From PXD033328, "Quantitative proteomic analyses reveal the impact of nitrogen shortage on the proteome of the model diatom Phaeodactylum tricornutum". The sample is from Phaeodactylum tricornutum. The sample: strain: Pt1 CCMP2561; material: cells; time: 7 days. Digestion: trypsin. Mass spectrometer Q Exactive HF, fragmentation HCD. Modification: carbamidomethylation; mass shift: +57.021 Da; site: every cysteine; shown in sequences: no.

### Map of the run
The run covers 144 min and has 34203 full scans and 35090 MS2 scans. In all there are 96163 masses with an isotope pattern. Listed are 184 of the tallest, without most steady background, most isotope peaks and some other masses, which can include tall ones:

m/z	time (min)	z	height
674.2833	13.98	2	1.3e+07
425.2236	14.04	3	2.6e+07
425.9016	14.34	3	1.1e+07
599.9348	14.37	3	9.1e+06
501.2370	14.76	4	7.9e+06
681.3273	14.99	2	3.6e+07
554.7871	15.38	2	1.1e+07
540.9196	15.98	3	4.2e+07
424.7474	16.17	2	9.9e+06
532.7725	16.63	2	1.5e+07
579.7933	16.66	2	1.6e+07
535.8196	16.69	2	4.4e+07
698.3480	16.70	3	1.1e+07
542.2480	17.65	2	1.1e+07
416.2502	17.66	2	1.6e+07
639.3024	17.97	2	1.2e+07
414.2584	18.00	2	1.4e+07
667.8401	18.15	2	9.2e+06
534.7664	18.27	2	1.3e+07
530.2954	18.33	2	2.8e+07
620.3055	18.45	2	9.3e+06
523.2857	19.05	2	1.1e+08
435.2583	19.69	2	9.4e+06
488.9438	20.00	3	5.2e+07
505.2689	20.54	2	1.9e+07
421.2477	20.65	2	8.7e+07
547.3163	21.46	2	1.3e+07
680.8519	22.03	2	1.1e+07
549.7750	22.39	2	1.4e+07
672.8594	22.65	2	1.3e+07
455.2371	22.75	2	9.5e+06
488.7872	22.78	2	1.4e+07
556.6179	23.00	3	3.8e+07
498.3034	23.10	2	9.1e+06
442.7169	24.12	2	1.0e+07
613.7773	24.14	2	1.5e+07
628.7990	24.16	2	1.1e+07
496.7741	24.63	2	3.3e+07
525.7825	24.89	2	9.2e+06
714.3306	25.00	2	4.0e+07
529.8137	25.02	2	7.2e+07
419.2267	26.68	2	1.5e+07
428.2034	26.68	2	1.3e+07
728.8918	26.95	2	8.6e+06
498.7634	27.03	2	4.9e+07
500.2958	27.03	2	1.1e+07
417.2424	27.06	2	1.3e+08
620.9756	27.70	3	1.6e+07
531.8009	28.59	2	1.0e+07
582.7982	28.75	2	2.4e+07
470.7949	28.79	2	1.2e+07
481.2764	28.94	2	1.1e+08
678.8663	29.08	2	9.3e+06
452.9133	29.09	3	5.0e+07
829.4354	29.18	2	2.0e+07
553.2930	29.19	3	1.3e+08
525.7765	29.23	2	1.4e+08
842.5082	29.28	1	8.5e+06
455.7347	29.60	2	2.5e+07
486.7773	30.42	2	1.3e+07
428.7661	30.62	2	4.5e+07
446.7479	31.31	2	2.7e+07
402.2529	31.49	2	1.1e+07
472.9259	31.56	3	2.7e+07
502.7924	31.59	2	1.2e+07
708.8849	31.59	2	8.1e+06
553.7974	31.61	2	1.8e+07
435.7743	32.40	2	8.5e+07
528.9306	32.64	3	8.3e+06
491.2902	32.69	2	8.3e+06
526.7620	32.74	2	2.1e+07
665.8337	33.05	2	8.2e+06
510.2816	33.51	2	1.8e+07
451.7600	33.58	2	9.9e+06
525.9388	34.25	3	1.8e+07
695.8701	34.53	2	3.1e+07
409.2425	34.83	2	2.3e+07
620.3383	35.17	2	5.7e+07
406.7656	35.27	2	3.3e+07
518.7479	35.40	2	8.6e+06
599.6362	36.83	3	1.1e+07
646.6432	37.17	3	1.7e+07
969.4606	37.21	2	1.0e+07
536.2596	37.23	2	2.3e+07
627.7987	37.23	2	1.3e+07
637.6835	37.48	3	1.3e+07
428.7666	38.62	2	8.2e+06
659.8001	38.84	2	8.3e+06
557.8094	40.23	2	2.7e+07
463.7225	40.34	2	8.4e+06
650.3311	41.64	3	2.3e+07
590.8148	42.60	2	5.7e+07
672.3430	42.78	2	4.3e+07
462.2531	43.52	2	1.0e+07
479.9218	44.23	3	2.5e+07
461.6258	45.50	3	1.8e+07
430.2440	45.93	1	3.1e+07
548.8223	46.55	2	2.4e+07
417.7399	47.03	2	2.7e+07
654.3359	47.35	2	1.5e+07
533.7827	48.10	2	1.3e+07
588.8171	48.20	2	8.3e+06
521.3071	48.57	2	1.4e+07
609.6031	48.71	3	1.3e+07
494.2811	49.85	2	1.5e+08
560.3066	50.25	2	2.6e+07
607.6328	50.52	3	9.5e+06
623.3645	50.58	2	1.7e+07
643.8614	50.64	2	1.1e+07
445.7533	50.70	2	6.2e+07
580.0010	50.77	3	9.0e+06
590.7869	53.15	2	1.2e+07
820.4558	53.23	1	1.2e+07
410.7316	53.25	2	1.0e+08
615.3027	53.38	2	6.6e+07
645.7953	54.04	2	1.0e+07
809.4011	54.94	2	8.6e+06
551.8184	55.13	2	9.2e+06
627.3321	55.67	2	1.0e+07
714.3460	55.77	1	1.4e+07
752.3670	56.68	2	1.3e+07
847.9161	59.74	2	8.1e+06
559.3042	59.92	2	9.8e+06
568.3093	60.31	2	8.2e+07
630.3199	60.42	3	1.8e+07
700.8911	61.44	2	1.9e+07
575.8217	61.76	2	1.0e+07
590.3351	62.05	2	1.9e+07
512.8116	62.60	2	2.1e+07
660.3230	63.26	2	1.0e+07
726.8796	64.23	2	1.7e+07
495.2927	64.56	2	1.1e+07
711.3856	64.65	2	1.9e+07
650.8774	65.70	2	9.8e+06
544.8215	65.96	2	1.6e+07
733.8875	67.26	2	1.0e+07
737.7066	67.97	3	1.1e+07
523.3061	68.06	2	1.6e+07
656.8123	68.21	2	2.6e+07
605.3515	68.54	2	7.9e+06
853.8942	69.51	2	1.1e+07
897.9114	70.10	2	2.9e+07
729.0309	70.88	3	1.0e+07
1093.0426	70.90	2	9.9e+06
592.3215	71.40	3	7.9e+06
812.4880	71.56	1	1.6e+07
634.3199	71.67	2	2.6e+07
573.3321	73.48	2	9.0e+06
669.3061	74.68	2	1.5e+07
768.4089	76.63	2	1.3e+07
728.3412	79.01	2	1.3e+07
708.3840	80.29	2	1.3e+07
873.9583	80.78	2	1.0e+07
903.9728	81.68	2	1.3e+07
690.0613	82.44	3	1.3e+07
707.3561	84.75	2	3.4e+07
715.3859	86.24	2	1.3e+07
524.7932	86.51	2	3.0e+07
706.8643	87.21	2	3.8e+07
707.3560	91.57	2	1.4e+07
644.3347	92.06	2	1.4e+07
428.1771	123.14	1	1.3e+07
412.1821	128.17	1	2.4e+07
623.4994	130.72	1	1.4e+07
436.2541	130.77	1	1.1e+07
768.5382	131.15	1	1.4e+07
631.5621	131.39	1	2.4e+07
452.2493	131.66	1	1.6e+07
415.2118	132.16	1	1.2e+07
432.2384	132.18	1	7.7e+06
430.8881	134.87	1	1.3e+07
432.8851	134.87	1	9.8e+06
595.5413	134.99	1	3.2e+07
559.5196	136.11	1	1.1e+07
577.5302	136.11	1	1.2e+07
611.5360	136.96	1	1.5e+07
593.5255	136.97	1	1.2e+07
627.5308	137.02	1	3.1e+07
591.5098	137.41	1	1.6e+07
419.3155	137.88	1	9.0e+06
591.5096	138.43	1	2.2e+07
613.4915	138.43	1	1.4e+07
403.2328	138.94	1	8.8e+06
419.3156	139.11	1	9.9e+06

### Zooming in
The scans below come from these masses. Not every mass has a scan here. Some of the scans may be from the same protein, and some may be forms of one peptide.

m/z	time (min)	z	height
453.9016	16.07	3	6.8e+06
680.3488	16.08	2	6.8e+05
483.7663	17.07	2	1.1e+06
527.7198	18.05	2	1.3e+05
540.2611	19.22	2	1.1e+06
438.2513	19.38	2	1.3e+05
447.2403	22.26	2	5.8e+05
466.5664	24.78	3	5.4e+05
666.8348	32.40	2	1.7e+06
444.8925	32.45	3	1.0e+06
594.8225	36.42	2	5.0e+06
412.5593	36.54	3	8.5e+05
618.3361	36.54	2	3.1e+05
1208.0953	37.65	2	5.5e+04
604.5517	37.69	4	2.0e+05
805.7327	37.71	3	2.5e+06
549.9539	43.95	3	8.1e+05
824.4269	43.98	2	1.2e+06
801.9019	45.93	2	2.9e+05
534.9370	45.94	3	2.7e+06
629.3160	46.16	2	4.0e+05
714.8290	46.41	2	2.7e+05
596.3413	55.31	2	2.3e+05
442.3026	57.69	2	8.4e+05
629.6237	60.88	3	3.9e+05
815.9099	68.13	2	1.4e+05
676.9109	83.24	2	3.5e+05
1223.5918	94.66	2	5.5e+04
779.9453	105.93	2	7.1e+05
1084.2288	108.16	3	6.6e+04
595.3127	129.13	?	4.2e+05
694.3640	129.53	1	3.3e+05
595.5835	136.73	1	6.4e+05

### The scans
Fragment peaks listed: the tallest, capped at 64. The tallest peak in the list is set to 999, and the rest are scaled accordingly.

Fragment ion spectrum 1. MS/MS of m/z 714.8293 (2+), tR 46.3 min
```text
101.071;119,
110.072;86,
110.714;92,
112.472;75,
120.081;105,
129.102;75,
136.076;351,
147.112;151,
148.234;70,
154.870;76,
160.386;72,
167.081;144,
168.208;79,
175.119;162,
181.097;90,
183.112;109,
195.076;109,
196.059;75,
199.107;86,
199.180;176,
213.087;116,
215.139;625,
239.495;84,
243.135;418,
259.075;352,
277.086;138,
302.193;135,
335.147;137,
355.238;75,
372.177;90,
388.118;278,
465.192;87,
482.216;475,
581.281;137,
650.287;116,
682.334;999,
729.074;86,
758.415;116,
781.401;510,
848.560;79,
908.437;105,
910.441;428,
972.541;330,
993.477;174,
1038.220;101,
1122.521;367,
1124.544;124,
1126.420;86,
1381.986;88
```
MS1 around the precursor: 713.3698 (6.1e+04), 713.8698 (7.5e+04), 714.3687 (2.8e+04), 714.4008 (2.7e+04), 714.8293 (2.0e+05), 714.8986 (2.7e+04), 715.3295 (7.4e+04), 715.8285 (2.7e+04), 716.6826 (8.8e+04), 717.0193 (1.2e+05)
Peak annotations: {"y1": 175.12, "y2": 335.15, "y3": 482.22, "y4": 581.28, "y5": 682.33, "y6": 781.40, "y7": 910.44, "b2": 243.14, "b3": 372.18, "y3-NH3": 465.19, "y8-CH4SO": 993.48, "y9-CH4SO": 1122.52, "a2": 215.14, "internal EM(ox)-H2O": 259.08, "internal EM(ox)": 277.09, "Imm-F": 120.08}
Candidate: IEEM(ox)EVTVFCR
Certainty: 0.99
Protein: V-type proton ATPase subunit E (PHATRDRAFT_29711, B7G7X7)

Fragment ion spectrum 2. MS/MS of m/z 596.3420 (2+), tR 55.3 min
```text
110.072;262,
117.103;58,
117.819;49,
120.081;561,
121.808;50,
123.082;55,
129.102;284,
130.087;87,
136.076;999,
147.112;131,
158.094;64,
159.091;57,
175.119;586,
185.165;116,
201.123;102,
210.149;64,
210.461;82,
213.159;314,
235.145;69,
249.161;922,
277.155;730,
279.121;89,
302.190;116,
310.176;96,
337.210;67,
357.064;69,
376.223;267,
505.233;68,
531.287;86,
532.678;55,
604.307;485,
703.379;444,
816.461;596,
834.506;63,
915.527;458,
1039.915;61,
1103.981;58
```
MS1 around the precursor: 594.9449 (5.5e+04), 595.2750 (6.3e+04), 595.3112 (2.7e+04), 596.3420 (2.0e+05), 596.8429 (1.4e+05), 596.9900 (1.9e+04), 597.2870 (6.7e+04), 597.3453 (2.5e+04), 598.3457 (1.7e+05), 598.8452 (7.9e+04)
Peak annotations: {"y1": 175.12, "y4": 505.23, "y5": 604.31, "y6": 703.38, "y7": 816.46, "y8": 915.53, "b2": 277.16, "b3": 376.22, "y1-NH3": 158.09, "y9-NH3++": 531.29, "a2": 249.16, "internal VL-CO": 185.17, "internal VL": 213.16, "Imm-Y": 136.08}
Candidate: LYVLVVQSDR
Certainty: 0.99
Protein: PsbP C-terminal domain-containing protein (PTTT1_LOCUS26453, A0A8J9S6I7)

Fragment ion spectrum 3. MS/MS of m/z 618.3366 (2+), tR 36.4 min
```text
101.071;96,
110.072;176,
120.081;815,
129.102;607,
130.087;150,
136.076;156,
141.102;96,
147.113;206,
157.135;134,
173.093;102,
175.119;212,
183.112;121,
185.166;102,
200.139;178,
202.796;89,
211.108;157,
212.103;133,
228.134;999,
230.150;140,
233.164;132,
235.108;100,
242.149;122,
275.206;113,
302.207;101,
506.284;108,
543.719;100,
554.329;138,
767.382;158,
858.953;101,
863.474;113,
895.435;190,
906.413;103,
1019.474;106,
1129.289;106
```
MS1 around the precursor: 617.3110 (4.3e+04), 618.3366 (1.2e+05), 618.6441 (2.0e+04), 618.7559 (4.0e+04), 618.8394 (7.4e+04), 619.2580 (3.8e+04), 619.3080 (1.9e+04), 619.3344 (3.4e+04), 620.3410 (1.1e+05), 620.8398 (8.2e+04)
Peak annotations: {"y1": 147.11, "y2": 275.21, "y6": 767.38, "y7": 895.44, "b2": 228.13, "y1-H2O": 129.10, "y1-NH3": 130.09, "y4-NH3": 506.28, "b2-NH3": 211.11, "a2": 200.14, "internal TK": 230.15, "internal IQ": 242.15, "Imm-Q": 101.07, "Imm-F": 120.08}
Candidate: LNIQDEFTKK
Certainty: 0.99
Protein: V-type proton ATPase subunit E (PHATRDRAFT_29711, B7G7X7)

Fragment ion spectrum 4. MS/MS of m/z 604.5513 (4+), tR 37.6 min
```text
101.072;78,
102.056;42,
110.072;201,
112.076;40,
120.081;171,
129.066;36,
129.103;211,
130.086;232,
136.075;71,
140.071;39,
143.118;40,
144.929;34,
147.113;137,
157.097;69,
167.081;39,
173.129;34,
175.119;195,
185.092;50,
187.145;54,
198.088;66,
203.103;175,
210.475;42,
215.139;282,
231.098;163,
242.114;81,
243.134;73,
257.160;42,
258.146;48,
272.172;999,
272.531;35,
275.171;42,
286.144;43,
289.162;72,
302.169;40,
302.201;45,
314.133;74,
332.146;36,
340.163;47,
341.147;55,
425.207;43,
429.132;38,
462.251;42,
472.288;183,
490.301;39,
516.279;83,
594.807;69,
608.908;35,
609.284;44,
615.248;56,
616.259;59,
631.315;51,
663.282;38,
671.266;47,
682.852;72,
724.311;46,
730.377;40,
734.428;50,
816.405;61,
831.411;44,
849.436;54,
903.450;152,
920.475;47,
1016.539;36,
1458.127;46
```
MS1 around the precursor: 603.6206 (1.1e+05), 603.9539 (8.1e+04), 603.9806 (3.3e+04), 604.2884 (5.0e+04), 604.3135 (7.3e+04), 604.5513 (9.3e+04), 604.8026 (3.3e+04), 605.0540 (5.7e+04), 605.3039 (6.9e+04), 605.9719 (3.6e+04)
Peak annotations: {"y1": 147.11, "y2": 275.17, "y5": 516.28, "y6": 631.32, "y7": 730.38, "y8": 831.41, "y11++": 594.81, "y1-H2O": 129.10, "y1-NH3": 130.09, "y2-H2O": 257.16, "y2-NH3": 258.15, "a1": 102.06, "Imm-Q": 101.07, "Imm-H": 110.07}
Candidate: EGLM(ox)TTVHAVTATQQTVDGPSQK
Certainty: 0.90
Protein: Triosephosphate isomerase/glyceraldehyde-3-phosphate dehydrogenase (TPI-GapC3, Q9LE93)

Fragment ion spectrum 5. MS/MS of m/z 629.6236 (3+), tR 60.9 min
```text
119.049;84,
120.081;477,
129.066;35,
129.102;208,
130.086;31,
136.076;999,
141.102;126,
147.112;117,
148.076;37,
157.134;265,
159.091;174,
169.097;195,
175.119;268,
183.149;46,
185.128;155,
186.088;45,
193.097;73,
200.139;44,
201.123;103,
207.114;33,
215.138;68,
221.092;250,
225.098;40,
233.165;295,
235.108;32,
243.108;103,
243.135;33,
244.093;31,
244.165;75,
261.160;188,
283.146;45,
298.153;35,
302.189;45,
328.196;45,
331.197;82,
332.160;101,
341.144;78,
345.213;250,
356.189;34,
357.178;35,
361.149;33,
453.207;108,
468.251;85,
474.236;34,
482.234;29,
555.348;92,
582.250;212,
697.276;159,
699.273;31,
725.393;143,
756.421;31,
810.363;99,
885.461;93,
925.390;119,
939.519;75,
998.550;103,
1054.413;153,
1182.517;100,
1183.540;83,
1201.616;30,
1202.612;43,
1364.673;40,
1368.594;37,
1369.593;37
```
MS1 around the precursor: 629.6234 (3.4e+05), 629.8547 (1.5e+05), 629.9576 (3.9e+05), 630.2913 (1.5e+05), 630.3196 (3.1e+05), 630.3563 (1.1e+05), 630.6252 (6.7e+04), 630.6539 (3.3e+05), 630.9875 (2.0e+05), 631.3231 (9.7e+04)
Peak annotations: {"y1": 175.12, "y3": 453.21, "y4": 582.25, "y5": 697.28, "y6": 810.36, "y7": 925.39, "y8": 1054.41, "y9": 1182.52, "y10": 1368.59, "b2": 221.09, "a2": 193.10, "internal GAN": 243.11, "internal GANL": 356.19, "Imm-Y": 136.08, "Imm-W": 159.09, "y10 13C": 1369.59}
Candidate: YGANLWKEDIDEYDR
Certainty: 0.99
Protein: Phosphoadenosine phosphosulphate reductase domain-containing protein (PHATR_25956, B5Y5U1)
Probable co-eluting peptide: LAGDPAYFDTLGTVHSPK [z=3] - y1 147.11, b2 185.13, y2 244.17, y3 331.20, b4 357.18, y7 725.39, y9 939.52, y11 1201.62, y12 1364.67

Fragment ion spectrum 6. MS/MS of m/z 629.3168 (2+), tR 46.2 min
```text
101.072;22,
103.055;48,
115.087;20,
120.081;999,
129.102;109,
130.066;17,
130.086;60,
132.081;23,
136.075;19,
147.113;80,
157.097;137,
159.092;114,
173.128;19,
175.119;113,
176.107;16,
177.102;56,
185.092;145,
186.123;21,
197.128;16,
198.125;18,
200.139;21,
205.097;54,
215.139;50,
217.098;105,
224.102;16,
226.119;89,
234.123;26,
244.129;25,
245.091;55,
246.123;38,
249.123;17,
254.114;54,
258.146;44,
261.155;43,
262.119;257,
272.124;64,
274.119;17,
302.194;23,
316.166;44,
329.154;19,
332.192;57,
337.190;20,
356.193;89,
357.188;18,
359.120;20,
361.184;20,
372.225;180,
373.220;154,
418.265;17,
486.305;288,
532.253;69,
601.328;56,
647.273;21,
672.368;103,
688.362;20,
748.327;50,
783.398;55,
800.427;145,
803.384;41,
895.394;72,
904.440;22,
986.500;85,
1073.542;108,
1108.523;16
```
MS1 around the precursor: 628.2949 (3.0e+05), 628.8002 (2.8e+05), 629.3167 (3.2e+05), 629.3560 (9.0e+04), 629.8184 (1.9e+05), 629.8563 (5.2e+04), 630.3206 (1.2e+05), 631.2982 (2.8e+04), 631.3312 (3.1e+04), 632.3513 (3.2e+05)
Peak annotations: {"y1": 175.12, "y3": 373.22, "y4": 486.31, "y5": 601.33, "y6": 672.37, "y7": 800.43, "y8": 986.50, "y9": 1073.54, "b2": 185.09, "b3": 272.12, "y3-NH3": 356.19, "y7-NH3": 783.40, "b3-H2O": 254.11, "a2": 157.10, "a3": 244.13, "Imm-Q": 101.07, "Imm-W": 159.09}
Candidate: SPSWQADIPTR
Certainty: 0.99
Protein: NADH:ubiquinone oxidoreductase intermediate-associated protein 30 domain-containing protein (PTTT1_LOCUS7131, A0A8J9S0T5)
Probable co-eluting peptide: FNVFTDCPQK [z=2] - y1 147.11, b2 262.12, y3 372.23, y4 532.25, y6 748.33, y7 895.39

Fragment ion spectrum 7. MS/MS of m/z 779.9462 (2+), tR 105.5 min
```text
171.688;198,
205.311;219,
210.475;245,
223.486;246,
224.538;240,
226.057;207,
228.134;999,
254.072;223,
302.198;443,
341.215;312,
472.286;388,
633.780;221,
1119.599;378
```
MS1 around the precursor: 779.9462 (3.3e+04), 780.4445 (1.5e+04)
Peak annotations: {"y4": 472.29, "y9": 1119.60, "b2": 228.13, "b3": 341.22}
Candidate: LNLVYEELLPSIR
Certainty: 0.90
Protein: V-type proton ATPase subunit E (PHATRDRAFT_29711, B7G7X7)

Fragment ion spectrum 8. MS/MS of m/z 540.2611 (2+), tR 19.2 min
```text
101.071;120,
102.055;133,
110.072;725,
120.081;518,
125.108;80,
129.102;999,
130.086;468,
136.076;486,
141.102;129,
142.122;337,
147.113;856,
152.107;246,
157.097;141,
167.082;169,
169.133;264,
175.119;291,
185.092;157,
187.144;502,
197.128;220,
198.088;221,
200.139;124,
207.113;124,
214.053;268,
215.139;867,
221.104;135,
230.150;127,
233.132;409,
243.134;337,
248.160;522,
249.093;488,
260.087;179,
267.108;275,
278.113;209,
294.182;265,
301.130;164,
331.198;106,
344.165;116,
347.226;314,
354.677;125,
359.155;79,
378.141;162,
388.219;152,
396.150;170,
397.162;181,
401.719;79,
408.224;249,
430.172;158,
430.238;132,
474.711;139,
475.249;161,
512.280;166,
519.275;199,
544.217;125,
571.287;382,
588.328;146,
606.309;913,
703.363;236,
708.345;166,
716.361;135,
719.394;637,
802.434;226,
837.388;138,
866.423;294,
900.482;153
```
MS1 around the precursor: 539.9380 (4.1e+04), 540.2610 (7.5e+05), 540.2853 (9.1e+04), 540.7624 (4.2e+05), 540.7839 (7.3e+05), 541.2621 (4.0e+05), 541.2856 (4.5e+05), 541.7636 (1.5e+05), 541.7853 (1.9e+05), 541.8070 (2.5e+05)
Peak annotations: {"y1": 147.11, "y2": 294.18, "y3": 408.22, "y4": 571.29, "y5": 708.35, "y5++": 354.68, "y6": 837.39, "b2": 243.13, "y1-H2O": 129.10, "y1-NH3": 130.09, "y7-H2O++": 474.71, "a2": 215.14, "internal EEH-H2O": 378.14, "internal EEH": 396.15, "internal EHY": 430.17, "internal EHYN": 544.22, "Imm-E": 102.06, "Imm-H": 110.07, "Imm-F": 120.08, "Imm-Y": 136.08}
Candidate: LEEHYNFK
Certainty: 0.99
Protein: Phosphoadenosine phosphosulphate reductase domain-containing protein (PHATR_25956, B5Y5U1)
Probable co-eluting peptide: LTM(ox)ISGDVTK [z=2] - y2 248.16, y3 347.23, y5 519.28, y6 606.31, y7 719.39

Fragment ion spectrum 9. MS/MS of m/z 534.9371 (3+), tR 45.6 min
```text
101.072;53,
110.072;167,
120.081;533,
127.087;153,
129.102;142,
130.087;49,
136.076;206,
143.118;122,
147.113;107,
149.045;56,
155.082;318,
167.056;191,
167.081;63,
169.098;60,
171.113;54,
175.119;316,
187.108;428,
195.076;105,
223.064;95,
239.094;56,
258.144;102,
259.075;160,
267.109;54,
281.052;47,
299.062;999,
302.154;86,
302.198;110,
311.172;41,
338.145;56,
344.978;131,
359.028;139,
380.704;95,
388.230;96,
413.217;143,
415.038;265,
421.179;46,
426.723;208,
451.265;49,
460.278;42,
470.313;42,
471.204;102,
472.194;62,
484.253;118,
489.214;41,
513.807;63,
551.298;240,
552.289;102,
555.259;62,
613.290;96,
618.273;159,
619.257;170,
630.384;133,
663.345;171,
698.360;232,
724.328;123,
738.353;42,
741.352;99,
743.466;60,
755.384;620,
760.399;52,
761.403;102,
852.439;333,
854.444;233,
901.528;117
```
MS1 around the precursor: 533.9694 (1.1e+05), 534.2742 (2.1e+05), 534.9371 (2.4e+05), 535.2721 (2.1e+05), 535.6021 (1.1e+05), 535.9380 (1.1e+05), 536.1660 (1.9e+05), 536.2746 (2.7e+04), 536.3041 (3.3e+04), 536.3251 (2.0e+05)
Peak annotations: {"y1": 147.11, "y3": 413.22, "y4": 484.25, "y5": 613.29, "y6": 741.35, "y7": 854.44, "b4": 489.21, "y1-H2O": 129.10, "y1-NH3": 130.09, "y2-H2O": 258.14, "y6-NH3": 724.33, "b2-NH3": 259.08, "b3-CH4SO": 311.17, "b4-H2O": 471.20, "b4-NH3": 472.19, "b5-H2O": 618.27, "b5-NH3": 619.26, "a1": 101.07, "internal EAH": 338.15, "Imm-H": 110.07, "Imm-F": 120.08}
Candidate: QM(ox)VNFILQEAHEK
Certainty: 0.99
Protein: V-type proton ATPase subunit E (PHATRDRAFT_29711, B7G7X7)

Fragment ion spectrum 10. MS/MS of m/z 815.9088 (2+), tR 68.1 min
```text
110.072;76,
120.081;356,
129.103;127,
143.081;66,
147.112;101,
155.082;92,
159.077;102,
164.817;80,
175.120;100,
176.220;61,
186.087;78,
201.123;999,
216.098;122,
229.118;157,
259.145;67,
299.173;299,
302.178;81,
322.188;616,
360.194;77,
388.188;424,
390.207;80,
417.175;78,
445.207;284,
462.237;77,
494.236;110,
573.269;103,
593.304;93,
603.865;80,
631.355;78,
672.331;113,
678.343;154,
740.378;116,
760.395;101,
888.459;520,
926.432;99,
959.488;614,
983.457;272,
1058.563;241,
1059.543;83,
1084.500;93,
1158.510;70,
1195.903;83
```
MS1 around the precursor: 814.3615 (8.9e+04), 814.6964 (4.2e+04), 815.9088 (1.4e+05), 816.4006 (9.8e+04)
Peak annotations: {"y1": 175.12, "y3": 390.21, "y6": 631.36, "y7": 760.40, "y9": 888.46, "y10": 959.49, "y11": 1058.56, "b3": 388.19, "b4": 445.21, "b5": 573.27, "b6": 672.33, "y2-NH3": 259.15, "b10-NH3": 983.46, "a3": 360.19, "internal AA": 143.08, "internal GQ": 186.09, "internal EV-CO": 201.12, "internal NT": 216.10, "internal EV": 229.12, "internal LGQ": 299.17, "internal YLGQ": 462.24}
Candidate: (pyro)-QYLGQVAGAEVAANTR
Certainty: 0.90
Protein: Triosephosphate isomerase/glyceraldehyde-3-phosphate dehydrogenase (TPI-GapC3, Q9LE93)

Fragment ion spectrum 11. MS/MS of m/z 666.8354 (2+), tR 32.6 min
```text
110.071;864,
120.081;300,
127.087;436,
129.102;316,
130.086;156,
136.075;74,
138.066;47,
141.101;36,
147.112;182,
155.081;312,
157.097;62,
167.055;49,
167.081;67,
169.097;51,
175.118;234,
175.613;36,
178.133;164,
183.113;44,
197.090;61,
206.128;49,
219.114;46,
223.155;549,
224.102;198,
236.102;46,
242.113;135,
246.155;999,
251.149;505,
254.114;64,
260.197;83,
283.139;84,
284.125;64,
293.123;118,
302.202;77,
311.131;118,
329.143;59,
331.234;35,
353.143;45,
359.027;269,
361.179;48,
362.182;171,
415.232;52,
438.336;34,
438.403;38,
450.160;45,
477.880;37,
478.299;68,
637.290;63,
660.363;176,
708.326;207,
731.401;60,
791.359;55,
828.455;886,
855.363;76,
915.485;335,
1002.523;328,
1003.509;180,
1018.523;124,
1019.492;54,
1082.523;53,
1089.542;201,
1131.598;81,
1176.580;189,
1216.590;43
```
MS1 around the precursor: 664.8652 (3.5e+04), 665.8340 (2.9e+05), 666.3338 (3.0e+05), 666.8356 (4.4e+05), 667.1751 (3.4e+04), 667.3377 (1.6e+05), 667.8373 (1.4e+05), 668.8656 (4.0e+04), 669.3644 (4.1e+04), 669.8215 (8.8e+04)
Peak annotations: {"y1": 147.11, "y2": 260.20, "y3": 331.23, "y4": 478.30, "y9": 1082.52, "b2": 251.15, "b5": 637.29, "b6": 708.33, "b7": 855.36, "y1-H2O": 129.10, "y1-NH3": 130.09, "y9-CH4SO": 1018.52, "y10-CH4SO": 1131.60, "b3-H2O": 362.18, "b7-CH4SO": 791.36, "a2": 223.16, "internal EQA-H2O": 311.13, "internal EQA": 329.14, "Imm-H": 110.07, "Imm-F": 120.08}
Candidate: HLEEQAM(ox)FALK
Certainty: 0.99
Protein: Phosphoadenosine phosphosulphate reductase domain-containing protein (PHATR_25956, B5Y5U1)

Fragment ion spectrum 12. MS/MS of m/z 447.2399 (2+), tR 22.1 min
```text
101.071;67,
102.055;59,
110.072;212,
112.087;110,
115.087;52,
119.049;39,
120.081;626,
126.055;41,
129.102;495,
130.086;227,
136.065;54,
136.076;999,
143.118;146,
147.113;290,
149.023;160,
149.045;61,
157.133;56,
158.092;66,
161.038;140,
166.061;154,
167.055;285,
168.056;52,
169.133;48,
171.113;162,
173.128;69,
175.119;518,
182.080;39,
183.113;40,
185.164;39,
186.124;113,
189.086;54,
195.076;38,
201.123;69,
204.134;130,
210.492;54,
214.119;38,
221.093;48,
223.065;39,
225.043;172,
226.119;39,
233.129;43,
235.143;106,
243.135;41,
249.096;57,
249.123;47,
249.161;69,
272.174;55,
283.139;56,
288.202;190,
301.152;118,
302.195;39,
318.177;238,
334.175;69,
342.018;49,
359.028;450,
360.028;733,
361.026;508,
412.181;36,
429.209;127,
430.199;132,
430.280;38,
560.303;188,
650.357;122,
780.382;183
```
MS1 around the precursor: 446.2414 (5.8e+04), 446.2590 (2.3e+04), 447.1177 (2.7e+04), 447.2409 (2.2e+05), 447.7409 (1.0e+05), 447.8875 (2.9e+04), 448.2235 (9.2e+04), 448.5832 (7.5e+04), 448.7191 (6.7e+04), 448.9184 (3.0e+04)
Peak annotations: {"y1": 147.11, "y2": 204.13, "y3": 318.18, "y5": 560.30, "y7": 780.38, "b2": 171.11, "b3": 334.18, "y1-H2O": 129.10, "y1-NH3": 130.09, "y2-H2O": 186.12, "y3-NH3": 301.15, "y4-H2O": 429.21, "a2": 143.12, "Imm-E": 102.06, "Imm-Y": 136.08}
Candidate: LGYLENGK
Certainty: 0.99
Protein: Phosphoadenosine phosphosulphate reductase domain-containing protein (PHATR_25956, B5Y5U1)

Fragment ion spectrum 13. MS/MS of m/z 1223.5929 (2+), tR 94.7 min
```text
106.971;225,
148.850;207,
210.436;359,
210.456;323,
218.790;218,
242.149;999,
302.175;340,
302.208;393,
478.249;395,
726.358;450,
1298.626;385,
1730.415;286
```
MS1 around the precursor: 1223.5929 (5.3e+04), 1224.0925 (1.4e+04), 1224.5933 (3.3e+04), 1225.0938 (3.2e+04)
Peak annotations: {"y4": 478.25, "y6": 726.36, "y12": 1298.63, "b2": 242.15}
Candidate: IQWGSAGADYVVESTGVFTTTEK
Certainty: 0.60
Protein: Triosephosphate isomerase/glyceraldehyde-3-phosphate dehydrogenase (TPI-GapC3, Q9LE93), if the peptide is right

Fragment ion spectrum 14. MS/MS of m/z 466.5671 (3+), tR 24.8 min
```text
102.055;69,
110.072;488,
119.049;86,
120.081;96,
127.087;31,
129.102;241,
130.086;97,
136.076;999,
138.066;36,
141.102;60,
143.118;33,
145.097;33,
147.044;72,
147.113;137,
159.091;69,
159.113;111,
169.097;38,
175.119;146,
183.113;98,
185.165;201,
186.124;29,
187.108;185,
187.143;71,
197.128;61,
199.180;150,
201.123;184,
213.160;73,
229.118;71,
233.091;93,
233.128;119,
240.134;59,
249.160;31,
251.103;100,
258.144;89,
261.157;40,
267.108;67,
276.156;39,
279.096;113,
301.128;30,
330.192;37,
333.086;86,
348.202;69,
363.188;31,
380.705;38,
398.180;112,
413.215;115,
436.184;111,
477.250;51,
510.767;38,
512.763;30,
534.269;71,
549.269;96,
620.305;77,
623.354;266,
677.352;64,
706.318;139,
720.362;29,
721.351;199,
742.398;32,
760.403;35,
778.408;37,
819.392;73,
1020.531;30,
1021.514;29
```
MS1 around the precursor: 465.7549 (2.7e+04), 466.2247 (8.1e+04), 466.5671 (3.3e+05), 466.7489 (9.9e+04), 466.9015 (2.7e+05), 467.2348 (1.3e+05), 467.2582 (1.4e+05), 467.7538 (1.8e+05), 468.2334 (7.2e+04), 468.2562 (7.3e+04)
Peak annotations: {"y1": 147.11, "y2": 276.16, "y3": 413.22, "y5": 623.35, "y6": 760.40, "y6++": 380.71, "y8": 1020.53, "y8++": 510.77, "b2": 279.10, "y1-H2O": 129.10, "y1-NH3": 130.09, "y2-H2O": 258.14, "y6-H2O": 742.40, "a2": 251.10, "internal HPL": 348.20, "internal PYH": 398.18, "Imm-E": 102.06, "Imm-H": 110.07, "Imm-Y": 136.08}
Candidate: YDVPYHPLHEK
Certainty: 0.99
Protein: Phosphoadenosine phosphosulphate reductase domain-containing protein (PHATR_25956, B5Y5U1)
Probable co-eluting peptide: VLTALCEK [z=2] - b2 213.16, y3 436.18, y4 549.27, y5 620.31, y6 721.35

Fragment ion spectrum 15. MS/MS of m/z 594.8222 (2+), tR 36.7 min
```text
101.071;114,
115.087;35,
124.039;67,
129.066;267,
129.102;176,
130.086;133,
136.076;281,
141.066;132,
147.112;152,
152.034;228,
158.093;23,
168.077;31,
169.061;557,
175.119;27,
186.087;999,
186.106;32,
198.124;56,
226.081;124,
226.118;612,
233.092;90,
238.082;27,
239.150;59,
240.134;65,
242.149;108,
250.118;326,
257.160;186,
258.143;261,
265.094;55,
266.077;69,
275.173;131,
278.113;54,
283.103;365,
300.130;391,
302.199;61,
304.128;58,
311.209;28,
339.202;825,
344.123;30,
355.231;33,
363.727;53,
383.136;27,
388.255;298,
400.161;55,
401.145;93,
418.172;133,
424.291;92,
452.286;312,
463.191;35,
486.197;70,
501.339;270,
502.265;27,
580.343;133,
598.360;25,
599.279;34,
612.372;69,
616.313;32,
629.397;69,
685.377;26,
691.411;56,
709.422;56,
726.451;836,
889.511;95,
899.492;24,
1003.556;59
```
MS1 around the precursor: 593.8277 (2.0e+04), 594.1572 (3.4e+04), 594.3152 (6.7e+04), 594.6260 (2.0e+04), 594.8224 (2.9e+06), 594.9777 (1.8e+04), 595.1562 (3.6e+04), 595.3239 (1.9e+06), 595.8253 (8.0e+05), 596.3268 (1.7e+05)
Peak annotations: {"y1": 147.11, "y2": 275.17, "y3": 388.26, "y4": 501.34, "y5": 629.40, "y6": 726.45, "y6++": 363.73, "y7": 889.51, "y8": 1003.56, "b2": 186.09, "b3": 300.13, "b4": 463.19, "y1-H2O": 129.10, "y1-NH3": 130.09, "y2-H2O": 257.16, "y2-NH3": 258.14, "y5-NH3": 612.37, "y6-NH3": 709.42, "b2-H2O": 168.08, "b2-NH3": 169.06, "b3-NH3": 283.10, "a2": 158.09, "internal PQ-CO": 198.12, "internal PQ": 226.12, "internal QL": 242.15, "internal NY-CO": 250.12, "internal NY": 278.11, "internal PQL": 339.20, "internal QLL": 355.23, "internal PQLL": 452.29, "internal YPQL": 502.27, "internal PQLLQ": 580.34, "Imm-Q": 101.07, "Imm-Y": 136.08}
Candidate: GQNYPQLLQK
Certainty: 0.99
Protein: V-type proton ATPase subunit E (PHATRDRAFT_29711, B7G7X7)

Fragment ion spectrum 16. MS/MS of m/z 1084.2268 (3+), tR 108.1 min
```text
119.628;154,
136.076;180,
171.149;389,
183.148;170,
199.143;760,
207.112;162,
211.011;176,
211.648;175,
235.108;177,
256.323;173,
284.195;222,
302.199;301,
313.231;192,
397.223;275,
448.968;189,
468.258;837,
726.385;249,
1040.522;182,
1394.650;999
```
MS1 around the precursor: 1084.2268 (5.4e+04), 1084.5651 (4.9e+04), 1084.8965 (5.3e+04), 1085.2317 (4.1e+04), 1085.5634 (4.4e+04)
Peak annotations: {"y6": 726.39, "y9": 1040.52, "y12": 1394.65, "b2": 199.14, "a2": 171.15, "internal AY-CO": 207.11, "internal AY": 235.11, "internal VIA": 284.20, "internal PIW": 397.22, "internal PIWA": 468.26, "Imm-Y": 136.08}
Candidate: VVIAYEPIWAIGTGLTATPEQAQDTHEAIR
Certainty: 0.60
Protein: Triosephosphate isomerase/glyceraldehyde-3-phosphate dehydrogenase (TPI-GapC3, Q9LE93), if the peptide is right

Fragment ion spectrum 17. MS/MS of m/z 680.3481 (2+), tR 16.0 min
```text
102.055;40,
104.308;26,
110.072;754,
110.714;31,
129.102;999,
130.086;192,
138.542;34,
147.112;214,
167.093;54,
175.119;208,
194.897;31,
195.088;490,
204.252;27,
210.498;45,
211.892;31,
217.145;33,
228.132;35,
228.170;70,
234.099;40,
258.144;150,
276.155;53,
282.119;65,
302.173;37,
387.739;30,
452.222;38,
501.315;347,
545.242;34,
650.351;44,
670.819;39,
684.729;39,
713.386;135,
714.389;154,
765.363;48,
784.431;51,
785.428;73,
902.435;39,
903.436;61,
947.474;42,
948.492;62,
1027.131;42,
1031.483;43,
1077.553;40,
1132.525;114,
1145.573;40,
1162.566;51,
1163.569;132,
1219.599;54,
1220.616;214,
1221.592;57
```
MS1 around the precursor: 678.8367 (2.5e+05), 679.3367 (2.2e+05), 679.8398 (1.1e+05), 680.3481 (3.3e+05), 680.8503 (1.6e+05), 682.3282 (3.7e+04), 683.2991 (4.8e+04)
Peak annotations: {"y1": 147.11, "y2": 276.16, "y5": 650.35, "y7": 902.44, "y8": 1031.48, "y9": 1132.53, "b2": 228.17, "y1-H2O": 129.10, "y1-NH3": 130.09, "y2-H2O": 258.14, "Imm-E": 102.06, "Imm-H": 110.07}
Candidate: VKTEHDFNLEK
Certainty: 0.99
Protein: V-type proton ATPase subunit E (PHATRDRAFT_29711, B7G7X7)

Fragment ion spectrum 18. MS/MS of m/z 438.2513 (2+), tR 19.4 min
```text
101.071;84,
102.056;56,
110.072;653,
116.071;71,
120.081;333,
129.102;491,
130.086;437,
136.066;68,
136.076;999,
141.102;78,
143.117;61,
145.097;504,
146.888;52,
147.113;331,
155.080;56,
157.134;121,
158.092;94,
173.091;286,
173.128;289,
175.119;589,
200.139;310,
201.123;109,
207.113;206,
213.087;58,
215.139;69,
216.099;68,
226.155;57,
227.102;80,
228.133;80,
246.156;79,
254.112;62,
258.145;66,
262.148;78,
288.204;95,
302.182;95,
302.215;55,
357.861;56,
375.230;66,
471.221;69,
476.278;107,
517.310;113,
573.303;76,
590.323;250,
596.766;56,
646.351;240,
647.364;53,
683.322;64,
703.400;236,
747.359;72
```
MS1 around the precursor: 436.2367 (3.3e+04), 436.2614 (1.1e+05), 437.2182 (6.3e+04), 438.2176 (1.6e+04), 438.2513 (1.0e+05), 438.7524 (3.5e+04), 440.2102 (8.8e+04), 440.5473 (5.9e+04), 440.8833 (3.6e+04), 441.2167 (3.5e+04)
Peak annotations: {"y1": 175.12, "y2": 262.15, "y3": 375.23, "y4": 476.28, "y5": 590.32, "y6": 703.40, "b2": 173.09, "y1-NH3": 158.09, "y5-NH3": 573.30, "b2-H2O": 155.08, "a2": 145.10}
Candidate: TALNTLSR
Certainty: 0.99
Protein: Nicotinate-nucleotide pyrophosphorylase [carboxylating] (PTTT1_LOCUS48995, A0A8J9X801)

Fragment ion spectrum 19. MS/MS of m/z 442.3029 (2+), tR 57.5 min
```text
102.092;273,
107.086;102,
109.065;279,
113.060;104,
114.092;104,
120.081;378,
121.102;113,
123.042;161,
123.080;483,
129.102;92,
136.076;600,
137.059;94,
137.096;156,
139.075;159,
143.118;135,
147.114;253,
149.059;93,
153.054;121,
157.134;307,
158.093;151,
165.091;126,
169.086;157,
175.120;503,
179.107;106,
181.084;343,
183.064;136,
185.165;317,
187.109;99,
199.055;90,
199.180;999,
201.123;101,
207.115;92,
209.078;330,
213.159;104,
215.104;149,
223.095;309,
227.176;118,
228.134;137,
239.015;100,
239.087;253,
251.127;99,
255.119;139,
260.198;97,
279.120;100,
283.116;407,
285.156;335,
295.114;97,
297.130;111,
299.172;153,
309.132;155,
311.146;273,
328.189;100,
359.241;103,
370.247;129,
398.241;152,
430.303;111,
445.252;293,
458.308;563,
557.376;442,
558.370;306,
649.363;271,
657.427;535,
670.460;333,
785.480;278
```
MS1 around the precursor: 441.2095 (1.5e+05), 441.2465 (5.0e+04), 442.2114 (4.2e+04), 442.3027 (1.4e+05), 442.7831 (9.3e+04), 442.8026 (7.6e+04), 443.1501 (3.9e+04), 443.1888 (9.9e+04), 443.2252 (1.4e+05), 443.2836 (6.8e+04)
Peak annotations: {"y1": 147.11, "y2": 260.20, "y4": 430.30, "y5": 558.37, "y6": 657.43, "b2": 227.18, "y1-H2O": 129.10, "a2": 199.18}
Candidate: LIVQGLIK
Certainty: 0.98
Protein: V-type proton ATPase subunit E (PHATRDRAFT_29711, B7G7X7)
Probable co-eluting peptide: VDLVVLAR [z=2] - y1 175.12, b2 215.10, b3 328.19, y3 359.24, y4 458.31, y5 557.38, y6 670.46

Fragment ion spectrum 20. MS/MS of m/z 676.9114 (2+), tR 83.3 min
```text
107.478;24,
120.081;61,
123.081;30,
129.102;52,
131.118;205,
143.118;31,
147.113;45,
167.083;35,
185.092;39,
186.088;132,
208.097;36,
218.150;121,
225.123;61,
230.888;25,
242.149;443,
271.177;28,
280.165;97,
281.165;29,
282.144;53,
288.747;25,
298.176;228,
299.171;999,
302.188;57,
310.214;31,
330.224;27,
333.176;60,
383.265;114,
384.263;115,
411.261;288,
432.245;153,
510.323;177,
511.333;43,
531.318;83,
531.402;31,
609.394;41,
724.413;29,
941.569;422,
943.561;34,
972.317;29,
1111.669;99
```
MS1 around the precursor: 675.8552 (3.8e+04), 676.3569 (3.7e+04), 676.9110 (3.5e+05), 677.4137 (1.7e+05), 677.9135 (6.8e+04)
Peak annotations: {"y1": 147.11, "y2": 218.15, "y3": 333.18, "y4": 432.25, "y5": 531.32, "y9": 941.57, "y11": 1111.67, "b2": 242.15, "b3": 299.17, "y1-H2O": 129.10, "b2-NH3": 225.12, "b3-H2O": 281.17, "b3-NH3": 282.14, "a3": 271.18, "internal PS-H2O": 167.08, "internal PS": 185.09, "internal QG": 186.09, "internal IPS-H2O": 280.17, "internal IPS": 298.18, "internal IPSL": 411.26, "internal PSLIVV": 609.39}
Candidate: IQGIPSLIVVDAK
Certainty: 0.99
Protein: Thioredoxin domain-containing protein (PTTT1_LOCUS10947, A0A8J9SYI2)

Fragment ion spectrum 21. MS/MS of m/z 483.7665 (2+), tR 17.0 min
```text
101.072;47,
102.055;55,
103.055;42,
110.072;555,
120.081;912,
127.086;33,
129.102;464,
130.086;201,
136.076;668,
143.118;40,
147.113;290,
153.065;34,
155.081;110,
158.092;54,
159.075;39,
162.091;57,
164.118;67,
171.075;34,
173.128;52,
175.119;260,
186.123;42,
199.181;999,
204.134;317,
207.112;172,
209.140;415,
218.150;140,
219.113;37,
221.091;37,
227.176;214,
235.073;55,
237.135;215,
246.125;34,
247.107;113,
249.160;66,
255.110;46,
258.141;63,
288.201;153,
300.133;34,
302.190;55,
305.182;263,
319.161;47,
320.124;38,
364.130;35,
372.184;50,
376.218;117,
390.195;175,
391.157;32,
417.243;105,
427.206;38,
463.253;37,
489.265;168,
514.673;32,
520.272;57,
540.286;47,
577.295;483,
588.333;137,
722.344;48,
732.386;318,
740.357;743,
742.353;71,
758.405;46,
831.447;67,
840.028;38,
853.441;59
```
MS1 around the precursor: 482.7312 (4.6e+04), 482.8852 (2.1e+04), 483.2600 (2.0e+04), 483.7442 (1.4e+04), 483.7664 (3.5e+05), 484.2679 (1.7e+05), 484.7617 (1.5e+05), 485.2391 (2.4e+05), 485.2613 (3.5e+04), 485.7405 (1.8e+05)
Peak annotations: {"y1": 147.11, "y2": 218.15, "y3": 305.18, "y4": 376.22, "y5": 463.25, "y6": 520.27, "y7": 577.30, "y8": 740.36, "y9": 853.44, "b2": 227.18, "y1-H2O": 129.10, "y1-NH3": 130.09, "y8-H2O": 722.34, "a2": 199.18, "internal SA": 159.08, "internal YG": 221.09, "Imm-Y": 136.08}
Candidate: ILYGGSASAK
Certainty: 0.99
Protein: Triosephosphate isomerase/glyceraldehyde-3-phosphate dehydrogenase (TPI-GapC3, Q9LE93)

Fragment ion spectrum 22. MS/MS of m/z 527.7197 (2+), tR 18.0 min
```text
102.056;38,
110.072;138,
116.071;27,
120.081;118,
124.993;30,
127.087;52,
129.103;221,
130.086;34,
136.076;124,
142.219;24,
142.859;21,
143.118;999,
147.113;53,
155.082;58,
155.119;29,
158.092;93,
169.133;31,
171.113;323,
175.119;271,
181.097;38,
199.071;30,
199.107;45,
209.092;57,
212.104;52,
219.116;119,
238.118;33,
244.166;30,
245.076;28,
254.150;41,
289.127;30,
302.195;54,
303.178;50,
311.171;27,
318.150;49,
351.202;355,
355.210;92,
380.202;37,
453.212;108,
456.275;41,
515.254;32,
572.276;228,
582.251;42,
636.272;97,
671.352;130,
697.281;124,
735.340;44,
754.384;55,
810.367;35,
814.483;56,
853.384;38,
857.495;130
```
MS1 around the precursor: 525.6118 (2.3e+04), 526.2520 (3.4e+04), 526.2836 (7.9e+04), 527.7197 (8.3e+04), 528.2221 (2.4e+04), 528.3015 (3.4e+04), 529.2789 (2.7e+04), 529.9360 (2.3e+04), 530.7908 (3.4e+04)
Relative to scan 5, the neutral mass is about 832.42 Da lighter. Shared peaks include scan 5's y1, y3, y4, y5 and y6.
Peak annotations: {"y1": 175.12, "y3": 453.21, "y4": 582.25, "y5": 697.28, "y6": 810.37, "b2": 245.08, "y1-NH3": 158.09, "a1": 102.06, "Imm-Y": 136.08}
Candidate: EDIDEYDR
Certainty: 0.99
Protein: Phosphoadenosine phosphosulphate reductase domain-containing protein (PHATR_25956, B5Y5U1)

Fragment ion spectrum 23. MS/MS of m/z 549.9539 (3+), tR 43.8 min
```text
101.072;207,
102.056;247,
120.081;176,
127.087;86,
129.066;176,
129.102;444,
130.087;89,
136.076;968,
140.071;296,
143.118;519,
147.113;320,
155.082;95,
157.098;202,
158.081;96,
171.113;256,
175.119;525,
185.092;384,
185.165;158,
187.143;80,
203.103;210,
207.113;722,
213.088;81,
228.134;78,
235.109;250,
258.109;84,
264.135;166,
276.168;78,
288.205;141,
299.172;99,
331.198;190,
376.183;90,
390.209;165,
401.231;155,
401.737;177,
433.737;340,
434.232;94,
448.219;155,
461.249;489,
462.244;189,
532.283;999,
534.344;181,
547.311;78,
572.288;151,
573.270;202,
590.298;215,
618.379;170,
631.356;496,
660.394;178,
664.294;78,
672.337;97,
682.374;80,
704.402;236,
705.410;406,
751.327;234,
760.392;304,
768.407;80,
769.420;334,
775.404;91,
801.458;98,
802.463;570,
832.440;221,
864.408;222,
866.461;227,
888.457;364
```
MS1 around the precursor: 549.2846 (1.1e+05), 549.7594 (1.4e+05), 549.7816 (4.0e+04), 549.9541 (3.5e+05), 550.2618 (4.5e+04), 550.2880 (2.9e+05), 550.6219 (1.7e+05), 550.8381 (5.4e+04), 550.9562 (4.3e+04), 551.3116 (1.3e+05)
Against scan 10, this peptide measures about 17.04 Da heavier. Recurring here: scan 10's y1, y3 and y6. Shifted by that mass: scan 10's b4 to 462.24, b5 to 590.30.
Peak annotations: {"y1": 175.12, "y2": 276.17, "y3": 390.21, "y4": 461.25, "y5": 532.28, "y6": 631.36, "b4": 462.24, "b5": 590.30, "b7": 760.39, "b9": 888.46, "b5-H2O": 572.29, "b5-NH3": 573.27, "b6-NH3": 672.34, "a1": 101.07, "a2": 264.14, "internal VAG": 228.13, "internal GAE": 258.11, "internal LGQ": 299.17, "Imm-E": 102.06, "Imm-Y": 136.08}
Candidate: QYLGQVAGAEVAANTR
Certainty: 0.99
Protein: Triosephosphate isomerase/glyceraldehyde-3-phosphate dehydrogenase (TPI-GapC3, Q9LE93)

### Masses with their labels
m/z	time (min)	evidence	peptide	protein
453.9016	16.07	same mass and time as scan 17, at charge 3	VKTEHDFNLEK	V-type proton ATPase subunit E (B7G7X7)
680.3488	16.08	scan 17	VKTEHDFNLEK	V-type proton ATPase subunit E (B7G7X7)
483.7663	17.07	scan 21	ILYGGSASAK	TPI-GapC3
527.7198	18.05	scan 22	EDIDEYDR	Phosphoadenosine phosphosulphate reductase domain-containing protein (B5Y5U1)
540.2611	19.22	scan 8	LEEHYNFK	Phosphoadenosine phosphosulphate reductase domain-containing protein (B5Y5U1)
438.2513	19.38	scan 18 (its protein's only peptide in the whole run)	TALNTLSR	Nicotinate-nucleotide pyrophosphorylase [carboxylating] (A0A8J9X801) (rests on one peptide)
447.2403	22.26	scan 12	LGYLENGK	Phosphoadenosine phosphosulphate reductase domain-containing protein (B5Y5U1)
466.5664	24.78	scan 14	YDVPYHPLHEK	Phosphoadenosine phosphosulphate reductase domain-containing protein (B5Y5U1)
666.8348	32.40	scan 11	HLEEQAM(ox)FALK	Phosphoadenosine phosphosulphate reductase domain-containing protein (B5Y5U1)
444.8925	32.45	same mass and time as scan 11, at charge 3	HLEEQAM(ox)FALK	Phosphoadenosine phosphosulphate reductase domain-containing protein (B5Y5U1)
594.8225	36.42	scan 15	GQNYPQLLQK	V-type proton ATPase subunit E (B7G7X7)
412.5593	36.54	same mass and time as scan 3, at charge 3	LNIQDEFTKK	V-type proton ATPase subunit E (B7G7X7)
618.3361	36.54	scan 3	LNIQDEFTKK	V-type proton ATPase subunit E (B7G7X7)
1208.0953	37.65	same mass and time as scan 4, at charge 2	EGLM(ox)TTVHAVTATQQTVDGPSQK	TPI-GapC3
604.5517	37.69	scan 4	EGLM(ox)TTVHAVTATQQTVDGPSQK	TPI-GapC3
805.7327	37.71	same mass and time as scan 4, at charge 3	EGLM(ox)TTVHAVTATQQTVDGPSQK	TPI-GapC3
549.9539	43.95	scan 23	QYLGQVAGAEVAANTR	TPI-GapC3
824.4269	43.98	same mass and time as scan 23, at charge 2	QYLGQVAGAEVAANTR	TPI-GapC3
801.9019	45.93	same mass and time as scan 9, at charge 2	QM(ox)VNFILQEAHEK	V-type proton ATPase subunit E (B7G7X7)
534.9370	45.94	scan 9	QM(ox)VNFILQEAHEK	V-type proton ATPase subunit E (B7G7X7)
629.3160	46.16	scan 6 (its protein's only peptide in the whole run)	SPSWQADIPTR	NADH:ubiquinone oxidoreductase intermediate-associated protein 30 domain-containing protein (A0A8J9S0T5) (rests on one peptide)
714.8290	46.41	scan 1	IEEM(ox)EVTVFCR	V-type proton ATPase subunit E (B7G7X7)
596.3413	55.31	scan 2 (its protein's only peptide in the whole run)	LYVLVVQSDR	PsbP C-terminal domain-containing protein (A0A8J9S6I7) (rests on one peptide)
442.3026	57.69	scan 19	LIVQGLIK	V-type proton ATPase subunit E (B7G7X7)
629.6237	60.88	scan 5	YGANLWKEDIDEYDR	Phosphoadenosine phosphosulphate reductase domain-containing protein (B5Y5U1)
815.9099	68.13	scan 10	(pyro)-QYLGQVAGAEVAANTR	TPI-GapC3
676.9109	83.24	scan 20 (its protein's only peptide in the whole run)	IQGIPSLIVVDAK	Thioredoxin domain-containing protein (A0A8J9SYI2) (rests on one peptide)
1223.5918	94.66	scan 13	IQWGSAGADYVVESTGVFTTTEK (uncertain)	TPI-GapC3, if the peptide is right
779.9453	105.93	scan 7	LNLVYEELLPSIR	V-type proton ATPase subunit E (B7G7X7)
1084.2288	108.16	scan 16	VVIAYEPIWAIGTGLTATPEQAQDTHEAIR (uncertain)	TPI-GapC3, if the peptide is right
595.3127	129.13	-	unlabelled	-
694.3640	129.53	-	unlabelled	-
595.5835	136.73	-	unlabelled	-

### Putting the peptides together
- Scans 1, 3, 7, 9, 15, 17 and 19: 7 peptides of V-type proton ATPase subunit E (PHATRDRAFT_29711, B7G7X7). These scans cover residues 9-21, 27-37, 46-55, 103-131 and 202-214 of its 221 residues.
- Scans 4, 10, 21 and 23: 3 peptides of Triosephosphate isomerase/glyceraldehyde-3-phosphate dehydrogenase (TPI-GapC3, Q9LE93). These scans cover residues 216-241 and 451-473 of its 614 residues. Scans 13 and 16 may belong here too.
- Scans 5, 8, 11, 12, 14 and 22: 6 peptides of Phosphoadenosine phosphosulphate reductase domain-containing protein (PHATR_25956, B5Y5U1). These scans cover residues 63-73, 102-109, 131-138, 159-173 and 240-250 of its 272 residues.